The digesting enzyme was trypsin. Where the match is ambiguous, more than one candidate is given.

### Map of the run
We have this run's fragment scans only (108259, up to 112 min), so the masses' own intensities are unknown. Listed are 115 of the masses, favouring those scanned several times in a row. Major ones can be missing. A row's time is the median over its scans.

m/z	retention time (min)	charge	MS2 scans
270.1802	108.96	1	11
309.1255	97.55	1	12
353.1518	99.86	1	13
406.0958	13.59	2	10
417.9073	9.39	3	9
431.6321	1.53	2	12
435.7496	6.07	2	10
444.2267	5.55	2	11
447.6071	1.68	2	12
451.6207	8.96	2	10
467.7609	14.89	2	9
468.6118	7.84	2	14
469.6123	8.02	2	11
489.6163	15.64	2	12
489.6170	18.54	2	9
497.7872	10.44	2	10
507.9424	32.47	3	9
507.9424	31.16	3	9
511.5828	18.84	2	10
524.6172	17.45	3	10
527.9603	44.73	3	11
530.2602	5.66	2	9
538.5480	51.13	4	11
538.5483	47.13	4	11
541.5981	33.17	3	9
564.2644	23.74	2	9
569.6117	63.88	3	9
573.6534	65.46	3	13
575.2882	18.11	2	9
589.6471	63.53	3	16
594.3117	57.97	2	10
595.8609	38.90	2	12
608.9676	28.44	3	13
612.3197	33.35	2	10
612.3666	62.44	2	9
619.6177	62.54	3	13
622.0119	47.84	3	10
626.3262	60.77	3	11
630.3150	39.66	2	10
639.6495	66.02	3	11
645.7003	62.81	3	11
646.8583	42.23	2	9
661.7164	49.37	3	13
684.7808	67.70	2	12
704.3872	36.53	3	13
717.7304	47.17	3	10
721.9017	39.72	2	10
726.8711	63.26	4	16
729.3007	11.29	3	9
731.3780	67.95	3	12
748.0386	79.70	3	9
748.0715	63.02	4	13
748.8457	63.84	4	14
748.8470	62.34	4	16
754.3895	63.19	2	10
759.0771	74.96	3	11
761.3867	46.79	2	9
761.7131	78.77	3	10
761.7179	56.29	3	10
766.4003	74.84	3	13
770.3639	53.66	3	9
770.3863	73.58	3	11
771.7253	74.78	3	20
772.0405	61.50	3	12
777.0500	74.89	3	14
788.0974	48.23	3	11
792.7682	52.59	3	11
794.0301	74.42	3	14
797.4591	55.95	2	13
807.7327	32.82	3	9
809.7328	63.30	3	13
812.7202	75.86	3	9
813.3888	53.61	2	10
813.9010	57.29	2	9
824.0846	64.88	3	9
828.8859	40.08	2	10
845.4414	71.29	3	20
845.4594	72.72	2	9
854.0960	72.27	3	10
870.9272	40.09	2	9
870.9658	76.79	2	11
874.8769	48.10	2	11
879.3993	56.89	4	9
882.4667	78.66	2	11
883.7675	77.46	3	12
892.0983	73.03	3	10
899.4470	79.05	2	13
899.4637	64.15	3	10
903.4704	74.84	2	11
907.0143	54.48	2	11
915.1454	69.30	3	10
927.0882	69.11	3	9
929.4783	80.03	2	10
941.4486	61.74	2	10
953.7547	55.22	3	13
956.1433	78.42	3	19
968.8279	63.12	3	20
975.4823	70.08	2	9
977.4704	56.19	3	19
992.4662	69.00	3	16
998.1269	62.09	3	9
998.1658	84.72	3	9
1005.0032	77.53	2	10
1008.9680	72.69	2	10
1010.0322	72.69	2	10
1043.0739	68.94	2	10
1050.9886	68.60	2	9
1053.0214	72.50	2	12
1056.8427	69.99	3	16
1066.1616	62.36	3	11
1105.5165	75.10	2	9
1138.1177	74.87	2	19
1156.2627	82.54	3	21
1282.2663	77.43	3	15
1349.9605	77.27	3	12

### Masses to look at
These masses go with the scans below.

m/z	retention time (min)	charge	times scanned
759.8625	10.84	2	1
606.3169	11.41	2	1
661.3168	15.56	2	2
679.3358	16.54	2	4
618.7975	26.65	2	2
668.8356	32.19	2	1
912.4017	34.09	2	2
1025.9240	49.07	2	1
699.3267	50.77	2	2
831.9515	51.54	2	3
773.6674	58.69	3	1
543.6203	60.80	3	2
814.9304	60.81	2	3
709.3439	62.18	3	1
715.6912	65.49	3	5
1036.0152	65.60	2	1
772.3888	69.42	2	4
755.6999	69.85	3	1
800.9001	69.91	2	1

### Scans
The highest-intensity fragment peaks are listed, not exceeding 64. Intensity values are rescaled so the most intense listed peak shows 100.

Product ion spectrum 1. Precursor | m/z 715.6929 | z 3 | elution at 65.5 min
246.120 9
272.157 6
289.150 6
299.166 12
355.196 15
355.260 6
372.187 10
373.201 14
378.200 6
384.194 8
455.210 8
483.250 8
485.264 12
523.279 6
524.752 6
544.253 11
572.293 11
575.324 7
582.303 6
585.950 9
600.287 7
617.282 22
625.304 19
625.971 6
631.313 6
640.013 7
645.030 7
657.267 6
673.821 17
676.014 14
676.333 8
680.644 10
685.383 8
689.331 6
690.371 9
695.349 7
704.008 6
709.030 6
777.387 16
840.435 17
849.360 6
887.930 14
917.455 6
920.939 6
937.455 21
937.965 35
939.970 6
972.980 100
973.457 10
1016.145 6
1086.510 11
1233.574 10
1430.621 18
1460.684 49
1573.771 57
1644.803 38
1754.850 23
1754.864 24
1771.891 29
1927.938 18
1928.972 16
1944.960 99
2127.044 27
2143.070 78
Top hit: not identified

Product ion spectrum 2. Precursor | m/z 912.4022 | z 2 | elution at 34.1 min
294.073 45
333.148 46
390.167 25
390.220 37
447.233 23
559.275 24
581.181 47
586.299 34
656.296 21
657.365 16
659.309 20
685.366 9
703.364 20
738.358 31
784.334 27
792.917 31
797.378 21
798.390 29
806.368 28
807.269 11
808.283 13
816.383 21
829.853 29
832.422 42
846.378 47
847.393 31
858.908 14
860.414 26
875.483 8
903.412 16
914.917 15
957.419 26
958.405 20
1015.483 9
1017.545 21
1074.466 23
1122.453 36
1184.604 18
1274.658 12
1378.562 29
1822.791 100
Top hit: NAFIGTVEGKPEDTAC[Carbamidomethyl]D
Estimated probability: 80%
Competing matches: none close
Matched peaks: y2 = 294.07; b3 = 333.15; y5 = 581.18; b6-H2O = 586.30; b7-H2O = 685.37; b7 = 703.36; y7 = 807.27; b8 = 832.42; y16-H2O++ = 846.38; precursor-H2O++ = 903.41; b10 = 1017.55; y13 = 1378.56

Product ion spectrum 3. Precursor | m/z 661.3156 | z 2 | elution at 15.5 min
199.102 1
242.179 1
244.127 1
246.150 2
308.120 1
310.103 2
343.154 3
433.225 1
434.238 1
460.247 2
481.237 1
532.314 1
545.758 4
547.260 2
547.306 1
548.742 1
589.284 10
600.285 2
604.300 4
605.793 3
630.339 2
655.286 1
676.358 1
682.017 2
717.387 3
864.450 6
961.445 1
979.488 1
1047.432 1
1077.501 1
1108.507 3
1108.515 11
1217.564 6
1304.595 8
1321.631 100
Top hit: NVEDFKEVDAR
Estimated probability: 99%
Competing matches: none close
Matched peaks: y2 = 246.15; b3 = 343.15; y4 = 460.25; b8++ = 481.24; y9-H2O++ = 545.76; y5 = 589.28; y10++ = 604.30; y6 = 717.39; y7 = 864.45; b8 = 961.45; y8 = 979.49; y9 = 1108.52; precursor = 1321.63

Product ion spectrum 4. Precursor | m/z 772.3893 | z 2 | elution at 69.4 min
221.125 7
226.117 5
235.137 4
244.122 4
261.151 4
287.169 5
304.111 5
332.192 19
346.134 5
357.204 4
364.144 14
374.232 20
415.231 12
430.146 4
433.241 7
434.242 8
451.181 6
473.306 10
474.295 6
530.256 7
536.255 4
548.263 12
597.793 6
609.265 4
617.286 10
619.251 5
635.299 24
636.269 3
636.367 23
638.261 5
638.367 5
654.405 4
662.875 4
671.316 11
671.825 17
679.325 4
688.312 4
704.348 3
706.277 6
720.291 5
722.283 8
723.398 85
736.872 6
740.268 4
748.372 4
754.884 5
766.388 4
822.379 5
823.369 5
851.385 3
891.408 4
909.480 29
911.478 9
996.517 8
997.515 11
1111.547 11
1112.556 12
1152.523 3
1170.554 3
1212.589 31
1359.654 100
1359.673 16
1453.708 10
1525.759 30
Top hit: AIFTDSWSYVLNK
Estimated probability: 99%
Competing matches: none close
Matched peaks: y2 = 261.15; int TDS = 304.11; b3 = 332.19; b4-H2O = 415.23; b4 = 433.24; int FTDS = 451.18; y4 = 473.31; b5-H2O = 530.26; b5 = 548.26; y10-H2O++ = 597.79; b6-H2O = 617.29; b6 = 635.30; y5 = 636.37; y11-H2O++ = 671.32; y11-NH3++ = 671.83; y6 = 723.40; y12++ = 736.87; y7 = 909.48; y8 = 996.52; y9 = 1111.55; y9 iso1 = 1112.56; b10-H2O = 1152.52; b10 = 1170.55; y10 = 1212.59; y11 = 1359.65

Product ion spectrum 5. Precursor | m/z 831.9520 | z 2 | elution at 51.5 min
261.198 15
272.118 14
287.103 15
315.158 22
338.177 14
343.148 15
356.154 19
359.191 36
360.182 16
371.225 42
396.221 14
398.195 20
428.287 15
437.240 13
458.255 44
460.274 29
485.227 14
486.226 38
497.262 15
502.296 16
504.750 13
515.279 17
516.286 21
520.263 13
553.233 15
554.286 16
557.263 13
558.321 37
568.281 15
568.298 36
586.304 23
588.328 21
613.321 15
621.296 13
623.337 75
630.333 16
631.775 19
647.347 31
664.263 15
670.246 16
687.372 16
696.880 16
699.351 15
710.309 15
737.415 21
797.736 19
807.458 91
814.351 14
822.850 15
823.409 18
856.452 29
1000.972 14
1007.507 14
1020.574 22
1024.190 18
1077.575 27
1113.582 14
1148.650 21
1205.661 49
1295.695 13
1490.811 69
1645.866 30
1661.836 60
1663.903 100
Top hit: TAVVSGAGNVAIYAIEK
Estimated probability: 99%
Competing matches: none close
Matched peaks: b4 = 371.23; b5 = 458.26; y4 = 460.27; b6-H2O = 497.26; b6 = 515.28; b7-H2O = 568.30; y5 = 623.34; y14-H2O++ = 687.37; y15-NH3++ = 737.42; y7 = 807.46; b10 = 856.45; y9 = 1020.57; y10 = 1077.58; y11 = 1148.65; y12 = 1205.66; y15 = 1490.81

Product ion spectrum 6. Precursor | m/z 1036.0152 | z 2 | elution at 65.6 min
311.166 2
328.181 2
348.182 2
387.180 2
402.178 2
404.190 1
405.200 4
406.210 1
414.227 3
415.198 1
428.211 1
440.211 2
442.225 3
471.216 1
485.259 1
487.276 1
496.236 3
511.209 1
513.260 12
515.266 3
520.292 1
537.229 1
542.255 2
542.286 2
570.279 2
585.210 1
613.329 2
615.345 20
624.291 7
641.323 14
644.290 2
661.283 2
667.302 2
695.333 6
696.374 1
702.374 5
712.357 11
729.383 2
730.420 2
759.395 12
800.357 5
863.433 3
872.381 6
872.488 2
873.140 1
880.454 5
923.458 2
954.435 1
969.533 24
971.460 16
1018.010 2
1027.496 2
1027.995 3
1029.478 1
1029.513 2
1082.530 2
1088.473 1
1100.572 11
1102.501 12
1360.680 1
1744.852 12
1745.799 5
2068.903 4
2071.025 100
Top hit: DLVNAGAAC[Carbamidomethyl]VMPLGSPIGSNK
Estimated probability: 99%
Competing matches: none close
Matched peaks: b3 = 328.18; y3 = 348.18; int AAC[Carbamidomethyl]V = 402.18; y4 = 405.20; b4 = 442.23; b5-NH3 = 496.24; b5 = 513.26; y11-NH3++ = 542.29; b6 = 570.28; a7 = 613.33; y6 = 615.35; b7-NH3 = 624.29; b7 = 641.32; b8-NH3 = 695.33; y7 = 702.37; b8 = 712.36; y8 = 759.40; y18-H2O++ = 863.43; b9 = 872.38; y9 = 872.49; b10-NH3 = 954.44; y10 = 969.53; b10 = 971.46; precursor-NH3++ = 1027.50; precursor-NH3++ iso1 = 1028.00; y11 = 1100.57; b11 = 1102.50; precursor = 2071.03

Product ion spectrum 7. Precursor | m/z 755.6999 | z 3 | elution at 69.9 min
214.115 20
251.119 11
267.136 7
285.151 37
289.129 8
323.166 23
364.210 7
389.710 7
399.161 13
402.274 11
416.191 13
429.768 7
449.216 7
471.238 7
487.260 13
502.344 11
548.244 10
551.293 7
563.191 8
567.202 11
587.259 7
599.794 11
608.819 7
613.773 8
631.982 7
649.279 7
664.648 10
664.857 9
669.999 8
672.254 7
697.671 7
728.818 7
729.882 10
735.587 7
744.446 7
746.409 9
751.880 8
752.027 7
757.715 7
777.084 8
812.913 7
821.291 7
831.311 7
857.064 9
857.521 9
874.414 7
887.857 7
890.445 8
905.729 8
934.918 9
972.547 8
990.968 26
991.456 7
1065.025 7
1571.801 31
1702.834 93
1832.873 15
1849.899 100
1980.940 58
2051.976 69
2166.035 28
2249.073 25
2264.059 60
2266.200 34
Top hit: VNAMFMNELNEDLQDVKVR
Estimated probability: 99%
Competing matches: none close
Matched peaks: b2 = 214.12; b3 = 285.15; y6-NH3++ = 364.21; b4-NH3 = 399.16; y3 = 402.27; b4 = 416.19; y9++ = 551.29; y10-NH3++ = 599.79; y11++ = 664.86; y6 = 744.45; y7 = 857.52; y8 = 972.55; y16++ = 990.97; y13 = 1571.80; y14 = 1702.83; y15-NH3 = 1832.87; y15 = 1849.90; y16 = 1980.94; y17 = 2051.98; y18 = 2166.04

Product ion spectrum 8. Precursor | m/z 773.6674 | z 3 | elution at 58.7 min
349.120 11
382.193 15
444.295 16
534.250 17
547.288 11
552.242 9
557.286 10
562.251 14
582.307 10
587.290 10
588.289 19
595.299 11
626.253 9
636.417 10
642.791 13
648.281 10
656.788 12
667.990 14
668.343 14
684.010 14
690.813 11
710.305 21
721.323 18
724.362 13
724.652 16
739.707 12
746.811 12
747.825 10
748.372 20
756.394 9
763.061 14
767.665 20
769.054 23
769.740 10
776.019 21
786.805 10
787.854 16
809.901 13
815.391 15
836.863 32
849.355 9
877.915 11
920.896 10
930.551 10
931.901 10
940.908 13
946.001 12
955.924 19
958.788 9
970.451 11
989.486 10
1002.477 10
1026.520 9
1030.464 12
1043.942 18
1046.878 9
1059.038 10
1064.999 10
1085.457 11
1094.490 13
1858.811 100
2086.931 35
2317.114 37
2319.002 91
Top hit: MTDLWTMQSREDEIEFC[Carbamidomethyl]K
Estimated probability: 90%
Competing matches: none close
Matched peaks: y10-NH3++ = 648.28; y10++ = 656.79; b12++ = 747.83; precursor-H2O+++ = 767.67; y13++ = 836.86; y14-H2O++ = 920.90; y17++ = 1094.49; y14 = 1858.81; y16 = 2086.93; precursor = 2319.00

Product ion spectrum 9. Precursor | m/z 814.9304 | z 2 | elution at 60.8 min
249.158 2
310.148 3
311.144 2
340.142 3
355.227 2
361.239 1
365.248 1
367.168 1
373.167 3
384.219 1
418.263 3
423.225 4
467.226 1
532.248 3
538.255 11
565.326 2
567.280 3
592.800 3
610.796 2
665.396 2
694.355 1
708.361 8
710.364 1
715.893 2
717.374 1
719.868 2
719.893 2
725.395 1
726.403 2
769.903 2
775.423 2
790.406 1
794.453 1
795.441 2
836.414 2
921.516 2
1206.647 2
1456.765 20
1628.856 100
Top hit: TAHLDGLQEVFGLTK
Estimated probability: 99%
Competing matches: none close
Matched peaks: b3 = 310.15; y3 = 361.24; y4 = 418.26; b4 = 423.23; b5 = 538.26; y5 = 565.33; b7 = 708.36; y13-H2O++ = 719.89; y7-H2O = 775.42; b8 = 836.41; y8 = 921.52; y11 = 1206.65; y13 = 1456.77; precursor = 1628.86

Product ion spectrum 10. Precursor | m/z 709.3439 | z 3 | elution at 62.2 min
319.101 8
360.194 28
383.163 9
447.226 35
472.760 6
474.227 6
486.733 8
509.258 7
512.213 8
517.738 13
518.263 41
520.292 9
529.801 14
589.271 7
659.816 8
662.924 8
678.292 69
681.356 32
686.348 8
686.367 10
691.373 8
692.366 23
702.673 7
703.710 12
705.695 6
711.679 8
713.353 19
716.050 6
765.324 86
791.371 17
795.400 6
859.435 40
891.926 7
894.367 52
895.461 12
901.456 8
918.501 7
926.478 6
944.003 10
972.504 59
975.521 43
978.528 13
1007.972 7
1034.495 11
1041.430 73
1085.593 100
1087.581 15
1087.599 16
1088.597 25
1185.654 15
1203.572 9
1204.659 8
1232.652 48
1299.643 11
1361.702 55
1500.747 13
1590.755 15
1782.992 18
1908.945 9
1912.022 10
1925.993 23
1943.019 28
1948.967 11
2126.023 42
Top hit: LTERFPDILFESC[Carbamidomethyl]ASGGAR
Estimated probability: 99%
Competing matches: none close
Matched peaks: int SC[Carbamidomethyl]A = 319.10; y4 = 360.19; y8++ = 383.16; y5 = 447.23; y10-H2O++ = 512.21; y6 = 518.26; y7 = 678.29; b11++ = 681.36; y8 = 765.32; b7 = 859.44; y16++ = 891.93; y9 = 894.37; b8 = 972.50; y10 = 1041.43; b9 = 1085.59; a10 = 1204.66; b10 = 1232.65; b11 = 1361.70; b13-H2O = 1590.76; precursor = 2126.02
Likely interfering peptide: EIHAGPGEATAIGNITAQMLK (3+), giving y6 = 691.37; y8 = 918.50; y9 = 975.52; y10 = 1088.60

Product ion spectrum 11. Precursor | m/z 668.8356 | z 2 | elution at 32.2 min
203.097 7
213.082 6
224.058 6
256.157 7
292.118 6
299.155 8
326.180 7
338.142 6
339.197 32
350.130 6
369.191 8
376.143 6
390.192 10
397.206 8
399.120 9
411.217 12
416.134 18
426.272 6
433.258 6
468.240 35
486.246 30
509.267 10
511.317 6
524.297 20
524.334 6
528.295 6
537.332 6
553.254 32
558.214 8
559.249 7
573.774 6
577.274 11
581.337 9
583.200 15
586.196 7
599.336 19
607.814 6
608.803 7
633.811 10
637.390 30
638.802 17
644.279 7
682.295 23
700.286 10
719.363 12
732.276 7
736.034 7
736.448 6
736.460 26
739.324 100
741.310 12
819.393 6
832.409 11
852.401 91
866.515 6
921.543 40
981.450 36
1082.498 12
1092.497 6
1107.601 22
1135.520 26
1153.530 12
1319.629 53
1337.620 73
Top hit: NDGEGQVILTYK
Estimated probability: 80%
Competing matches: NDGEGQVLLTYK 10%
Mass alone cannot separate the I and L versions.
Matched peaks for the first candidate: b4-NH3 = 399.12; y3 = 411.22; b4 = 416.13; b6-H2O = 583.20; y5 = 637.39; b7 = 700.29; y6 = 736.46; y8 = 921.54; y10 = 1107.60

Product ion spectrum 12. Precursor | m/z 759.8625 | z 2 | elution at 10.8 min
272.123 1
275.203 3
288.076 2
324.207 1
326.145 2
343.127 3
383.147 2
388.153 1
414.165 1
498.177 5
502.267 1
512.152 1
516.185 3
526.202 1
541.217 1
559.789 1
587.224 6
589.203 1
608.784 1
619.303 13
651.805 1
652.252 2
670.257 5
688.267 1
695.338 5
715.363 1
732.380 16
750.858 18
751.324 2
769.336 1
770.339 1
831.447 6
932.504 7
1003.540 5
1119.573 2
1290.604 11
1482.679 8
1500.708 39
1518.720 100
Top hit: EVGDDATVINDDKK
Estimated probability: 99%
Competing matches: none close
Matched peaks: int VGD = 272.12; y2 = 275.20; b4-H2O = 383.15; b5-H2O = 498.18; y9++ = 502.27; b5 = 516.19; y10++ = 559.79; b6 = 587.22; y11-NH3++ = 608.78; y5 = 619.30; b7-H2O = 670.26; b7 = 688.27; y13++ = 695.34; y6-NH3 = 715.36; y6 = 732.38; precursor-H2O++ = 750.86; b8-H2O = 769.34; y7 = 831.45; y8 = 932.50; y9 = 1003.54; y12 = 1290.60; precursor = 1518.72

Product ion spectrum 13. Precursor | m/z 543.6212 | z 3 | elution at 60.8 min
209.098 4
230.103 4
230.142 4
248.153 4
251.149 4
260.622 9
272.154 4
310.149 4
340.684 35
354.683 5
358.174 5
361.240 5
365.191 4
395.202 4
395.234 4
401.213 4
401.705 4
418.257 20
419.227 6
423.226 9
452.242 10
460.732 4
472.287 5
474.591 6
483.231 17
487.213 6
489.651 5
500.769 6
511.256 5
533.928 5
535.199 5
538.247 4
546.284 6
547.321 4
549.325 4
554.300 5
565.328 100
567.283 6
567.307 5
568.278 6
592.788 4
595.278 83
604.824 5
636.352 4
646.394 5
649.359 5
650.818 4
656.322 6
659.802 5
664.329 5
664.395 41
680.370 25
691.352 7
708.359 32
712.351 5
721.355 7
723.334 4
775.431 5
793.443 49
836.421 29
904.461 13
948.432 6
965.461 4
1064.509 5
Same neutral mass as scan 9, in a different charge state and at about the same time. Recurring here: scan 9's b3, b4, b7, b8, y3, y4 and y5.
Top hit: TAHLDGLQEVFGLTK
Estimated probability: 99%
Competing matches: none close
Matched peaks: int HL = 251.15; b3 = 310.15; b7++ = 354.68; y3 = 361.24; a4 = 395.23; y4 = 418.26; int FGLT = 419.23; b4 = 423.23; y8-H2O++ = 452.24; b9++ = 483.23; y5-H2O = 547.32; y5 = 565.33; a6 = 567.28; b6 = 595.28; y6 = 664.40; a7 = 680.37; b13++ = 691.35; b7 = 708.36; y7-H2O = 775.43; y7 = 793.44; b8 = 836.42; y8-NH3 = 904.46; b9-NH3 = 948.43; b9 = 965.46

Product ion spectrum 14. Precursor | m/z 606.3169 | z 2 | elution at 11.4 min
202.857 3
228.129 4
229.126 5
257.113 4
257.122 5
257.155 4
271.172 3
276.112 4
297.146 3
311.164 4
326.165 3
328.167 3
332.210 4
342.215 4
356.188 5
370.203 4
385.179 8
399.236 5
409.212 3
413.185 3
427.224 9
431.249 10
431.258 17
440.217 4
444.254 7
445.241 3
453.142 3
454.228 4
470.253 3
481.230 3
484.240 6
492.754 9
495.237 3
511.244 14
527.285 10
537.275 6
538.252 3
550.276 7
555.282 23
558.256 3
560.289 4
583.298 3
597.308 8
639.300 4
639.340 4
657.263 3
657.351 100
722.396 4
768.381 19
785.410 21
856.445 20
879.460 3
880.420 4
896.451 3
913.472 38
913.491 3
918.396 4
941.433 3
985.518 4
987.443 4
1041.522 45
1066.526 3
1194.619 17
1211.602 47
Top hit: GLGAGAQPEVGQK
Estimated probability: 99%
Competing matches: none close
Matched peaks: b3 = 228.13; int GAQ = 257.12; int PEV = 326.17; b5 = 356.19; b6-H2O = 409.21; b6 = 427.22; y4 = 431.26; int QPEV = 454.23; y10-NH3++ = 484.24; y10++ = 492.75; int PEVGQ = 511.24; a7 = 527.29; b7-H2O = 537.28; b7-NH3 = 538.25; b7 = 555.28; precursor-H2O++ = 597.31; y6-H2O = 639.34; y6 = 657.35; y7-NH3 = 768.38; y7 = 785.41; y8 = 856.45; y9-NH3 = 896.45; y9 = 913.47; y11 = 1041.52

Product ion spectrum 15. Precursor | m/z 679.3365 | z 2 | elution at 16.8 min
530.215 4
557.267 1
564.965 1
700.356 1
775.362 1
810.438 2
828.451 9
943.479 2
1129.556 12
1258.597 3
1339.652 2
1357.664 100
Top hit: VEWDPVKNENK
Estimated probability: 90%
Competing matches: none close
Matched peaks: b4 = 530.22; y7-H2O = 810.44; y7 = 828.45; y8 = 943.48; y9 = 1129.56; y10 = 1258.60; precursor = 1357.66

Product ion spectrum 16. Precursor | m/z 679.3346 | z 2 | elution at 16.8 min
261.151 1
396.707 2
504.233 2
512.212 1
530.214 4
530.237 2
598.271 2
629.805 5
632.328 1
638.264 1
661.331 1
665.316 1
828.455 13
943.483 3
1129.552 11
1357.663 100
The same precursor as scan 15 and at about the same time. The peaks in common include scan 15's b4, y7, y8 and y9.
Top hit: VEWDPVKNENK
Estimated probability: 99%
Competing matches: none close
Matched peaks: y2 = 261.15; y4 = 504.23; b4-H2O = 512.21; b4 = 530.21; y10++ = 629.81; y5 = 632.33; y7 = 828.46; y8 = 943.48; y9 = 1129.55; precursor = 1357.66

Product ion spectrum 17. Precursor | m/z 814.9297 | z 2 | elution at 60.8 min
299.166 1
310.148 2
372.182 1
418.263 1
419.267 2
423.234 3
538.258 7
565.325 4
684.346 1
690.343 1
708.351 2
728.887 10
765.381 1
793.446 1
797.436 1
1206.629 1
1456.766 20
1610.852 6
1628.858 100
Same precursor as scan 9 and at about the same time. The peaks in common include that scan's b3, b4, b5, y4, y5, y11 and y13.
Top hit: TAHLDGLQEVFGLTK
Estimated probability: 99%
Competing matches: none close
Matched peaks: b3 = 310.15; y4 = 418.26; b4 = 423.23; b5 = 538.26; y5 = 565.33; b7-H2O = 690.34; y13++ = 728.89; y7 = 793.45; y11 = 1206.63; y13 = 1456.77; precursor = 1628.86

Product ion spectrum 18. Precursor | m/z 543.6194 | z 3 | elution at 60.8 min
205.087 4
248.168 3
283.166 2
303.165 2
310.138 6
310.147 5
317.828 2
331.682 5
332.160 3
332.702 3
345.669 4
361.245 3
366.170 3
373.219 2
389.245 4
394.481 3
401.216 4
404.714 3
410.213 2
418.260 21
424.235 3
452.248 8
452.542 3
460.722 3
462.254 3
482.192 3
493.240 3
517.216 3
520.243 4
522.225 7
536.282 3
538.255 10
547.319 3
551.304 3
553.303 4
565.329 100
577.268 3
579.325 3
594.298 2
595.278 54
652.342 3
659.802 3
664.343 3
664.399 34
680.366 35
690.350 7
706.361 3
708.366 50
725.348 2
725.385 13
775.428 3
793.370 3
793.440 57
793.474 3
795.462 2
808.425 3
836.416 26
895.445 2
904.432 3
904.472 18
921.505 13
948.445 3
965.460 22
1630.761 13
Same precursor as scan 13 and at about the same time. The peaks in common include scan 13's b7, b8, b9, y3, y4, y5, y6 and y7.
Top hit: TAHLDGLQEVFGLTK
Estimated probability: 99%
Competing matches: none close
Matched peaks: y5++ = 283.17; b3 = 310.15; y6++ = 332.70; y3 = 361.25; y4 = 418.26; y8-H2O++ = 452.25; b5-H2O = 520.24; b5 = 538.26; y5-H2O = 547.32; y5 = 565.33; b6-H2O = 577.27; b6 = 595.28; y6 = 664.40; a7 = 680.37; b7-H2O = 690.35; b7 = 708.37; y7-H2O = 775.43; y7 = 793.44; a8 = 808.43; b8 = 836.42; y8-NH3 = 904.47; y8 = 921.51; b9-NH3 = 948.45; b9 = 965.46

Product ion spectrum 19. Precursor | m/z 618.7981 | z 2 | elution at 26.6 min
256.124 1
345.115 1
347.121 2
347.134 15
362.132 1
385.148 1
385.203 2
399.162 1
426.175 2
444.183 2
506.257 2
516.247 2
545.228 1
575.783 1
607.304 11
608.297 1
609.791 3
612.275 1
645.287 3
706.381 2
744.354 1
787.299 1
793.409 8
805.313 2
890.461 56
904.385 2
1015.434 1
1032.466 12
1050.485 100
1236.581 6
Top hit: SVC[Carbamidomethyl]PSVTMEVK
Estimated probability: 99%
Competing matches: none close
Matched peaks: b3 = 347.13; int TME = 362.13; int PSVT = 385.20; b4-H2O = 426.18; b4 = 444.18; y4 = 506.26; int PSVTM = 516.25; y5 = 607.30; precursor-H2O++ = 609.79; b6-H2O = 612.28; int PSVTME = 645.29; y6 = 706.38; y7 = 793.41; y8 = 890.46; y9-H2O = 1032.47; y9 = 1050.49; precursor = 1236.58

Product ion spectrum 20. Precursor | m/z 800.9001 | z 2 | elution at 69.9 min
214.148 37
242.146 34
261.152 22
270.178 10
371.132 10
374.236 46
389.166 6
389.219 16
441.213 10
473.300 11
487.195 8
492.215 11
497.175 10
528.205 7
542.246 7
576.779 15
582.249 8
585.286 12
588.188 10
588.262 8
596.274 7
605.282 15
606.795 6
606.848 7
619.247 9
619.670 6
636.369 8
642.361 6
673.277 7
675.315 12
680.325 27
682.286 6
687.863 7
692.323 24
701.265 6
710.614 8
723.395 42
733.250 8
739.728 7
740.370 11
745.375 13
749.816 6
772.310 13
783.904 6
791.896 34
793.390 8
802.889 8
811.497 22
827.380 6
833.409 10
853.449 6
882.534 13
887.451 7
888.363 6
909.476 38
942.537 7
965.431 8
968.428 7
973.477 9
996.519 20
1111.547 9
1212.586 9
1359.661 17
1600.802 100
Relative to scan 4, this peptide measures about 57.02 Da heavier. Recurring here: scan 4's y4, y5, y6, y7, y8, y9, y10 and y11. Shifted by that mass: that scan's b3 to 389.22, b5 to 605.28, b6 to 692.32.
Top hit: [Carbamidomethyl]-AIFTDSWSYVLNK
Estimated probability: 75%
Competing matches: none close
Matched peaks: b2 = 242.15; y2 = 261.15; y3 = 374.24; b3 = 389.22; y4 = 473.30; b5 = 605.28; y10++ = 606.80; y5 = 636.37; y11++ = 680.33; b6 = 692.32; y6 = 723.40; precursor-H2O++ = 791.90; y7 = 909.48; b8 = 965.43; y8 = 996.52; y9 = 1111.55; y10 = 1212.59; y11 = 1359.66

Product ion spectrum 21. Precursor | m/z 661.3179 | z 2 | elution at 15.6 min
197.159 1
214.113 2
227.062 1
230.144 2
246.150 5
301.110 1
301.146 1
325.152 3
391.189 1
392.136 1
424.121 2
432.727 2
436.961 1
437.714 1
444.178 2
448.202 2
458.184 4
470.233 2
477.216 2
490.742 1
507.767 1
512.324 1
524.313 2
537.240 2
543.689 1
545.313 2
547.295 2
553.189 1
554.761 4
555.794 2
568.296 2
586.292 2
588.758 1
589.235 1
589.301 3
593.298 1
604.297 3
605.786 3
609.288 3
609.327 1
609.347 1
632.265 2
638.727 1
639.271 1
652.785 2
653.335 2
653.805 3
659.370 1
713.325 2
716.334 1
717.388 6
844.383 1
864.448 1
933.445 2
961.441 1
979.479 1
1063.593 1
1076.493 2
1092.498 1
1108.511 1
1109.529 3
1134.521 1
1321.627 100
Same precursor as scan 3 and at about the same time. Shared peaks include scan 3's b8, y2, y6, y7, y8, y9 and y10++.
Top hit: NVEDFKEVDAR
Estimated probability: 99%
Competing matches: none close
Matched peaks: b2 = 214.11; y2 = 246.15; b3-H2O = 325.15; y7++ = 432.73; b4 = 458.18; y9++ = 554.76; y5 = 589.30; y10++ = 604.30; b6-NH3 = 716.33; y6 = 717.39; b7-H2O = 844.38; y7 = 864.45; b8 = 961.44; y8 = 979.48; b9 = 1076.49; y9 = 1108.51; precursor = 1321.63

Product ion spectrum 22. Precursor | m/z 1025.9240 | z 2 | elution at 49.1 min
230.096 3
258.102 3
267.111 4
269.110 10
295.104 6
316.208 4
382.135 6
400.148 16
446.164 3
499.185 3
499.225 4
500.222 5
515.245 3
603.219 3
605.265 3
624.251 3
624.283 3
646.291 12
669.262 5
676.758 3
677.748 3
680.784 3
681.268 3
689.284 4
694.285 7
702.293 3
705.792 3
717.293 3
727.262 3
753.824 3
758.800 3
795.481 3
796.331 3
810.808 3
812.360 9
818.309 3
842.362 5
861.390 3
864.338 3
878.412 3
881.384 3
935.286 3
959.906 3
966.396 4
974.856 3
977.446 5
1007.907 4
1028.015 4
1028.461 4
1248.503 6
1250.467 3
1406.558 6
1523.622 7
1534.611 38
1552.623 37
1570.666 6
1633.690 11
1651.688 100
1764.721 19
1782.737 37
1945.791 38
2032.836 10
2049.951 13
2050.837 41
Top hit: TVLMNHC[Carbamidomethyl]SGSC[Carbamidomethyl]GTFVMYS
Estimated probability: 80%
Competing matches: none close
Matched peaks: y2 = 269.11; y3-H2O = 382.14; y3 = 400.15; y4 = 499.23; b11++ = 624.25; y5 = 646.29; b13-H2O++ = 694.29; y17-H2O++ = 966.40; b14-H2O = 1534.61; b14 = 1552.62; b15-H2O = 1633.69; b15 = 1651.69; b16-H2O = 1764.72; b16 = 1782.74; b17 = 1945.79; precursor = 2050.84

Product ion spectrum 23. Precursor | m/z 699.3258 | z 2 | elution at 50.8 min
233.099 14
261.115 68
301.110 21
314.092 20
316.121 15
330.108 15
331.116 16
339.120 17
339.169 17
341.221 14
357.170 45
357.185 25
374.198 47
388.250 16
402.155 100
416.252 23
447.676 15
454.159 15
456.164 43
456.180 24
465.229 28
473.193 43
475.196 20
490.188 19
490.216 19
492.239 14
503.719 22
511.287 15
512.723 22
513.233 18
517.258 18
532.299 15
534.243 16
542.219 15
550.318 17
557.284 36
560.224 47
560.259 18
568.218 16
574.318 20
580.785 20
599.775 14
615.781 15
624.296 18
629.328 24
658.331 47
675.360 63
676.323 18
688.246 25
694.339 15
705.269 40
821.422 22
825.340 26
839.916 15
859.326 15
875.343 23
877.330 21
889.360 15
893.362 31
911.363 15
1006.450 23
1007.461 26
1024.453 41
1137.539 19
Top hit: AMEPMYTSKPDK
Estimated probability: 30%
Competing matches: none close
Matched peaks: b5-H2O = 542.22; y5-NH3 = 557.28; b5 = 560.22; y5 = 574.32; y6-NH3 = 658.33; y6 = 675.36; b6-H2O = 705.27; b8-H2O = 893.36; b8 = 911.36

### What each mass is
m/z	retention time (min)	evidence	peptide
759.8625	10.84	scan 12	EVGDDATVINDDKK
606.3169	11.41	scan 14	GLGAGAQPEVGQK
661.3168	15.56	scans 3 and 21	NVEDFKEVDAR
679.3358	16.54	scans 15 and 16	VEWDPVKNENK
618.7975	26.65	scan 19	SVC[Carbamidomethyl]PSVTMEVK
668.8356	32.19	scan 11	NDGEGQVILTYK (I or L uncertain)
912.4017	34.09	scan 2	NAFIGTVEGKPEDTAC[Carbamidomethyl]D (uncertain)
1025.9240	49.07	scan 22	TVLMNHC[Carbamidomethyl]SGSC[Carbamidomethyl]GTFVMYS (uncertain)
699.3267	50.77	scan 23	AMEPMYTSKPDK (only a guess)
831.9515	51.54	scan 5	TAVVSGAGNVAIYAIEK
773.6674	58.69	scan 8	MTDLWTMQSREDEIEFC[Carbamidomethyl]K
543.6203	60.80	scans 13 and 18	TAHLDGLQEVFGLTK
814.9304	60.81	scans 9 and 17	TAHLDGLQEVFGLTK
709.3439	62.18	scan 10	LTERFPDILFESC[Carbamidomethyl]ASGGAR
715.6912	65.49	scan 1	not assigned
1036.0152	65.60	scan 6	DLVNAGAAC[Carbamidomethyl]VMPLGSPIGSNK
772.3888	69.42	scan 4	AIFTDSWSYVLNK
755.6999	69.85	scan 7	VNAMFMNELNEDLQDVKVR
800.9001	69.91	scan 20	[Carbamidomethyl]-AIFTDSWSYVLNK (uncertain)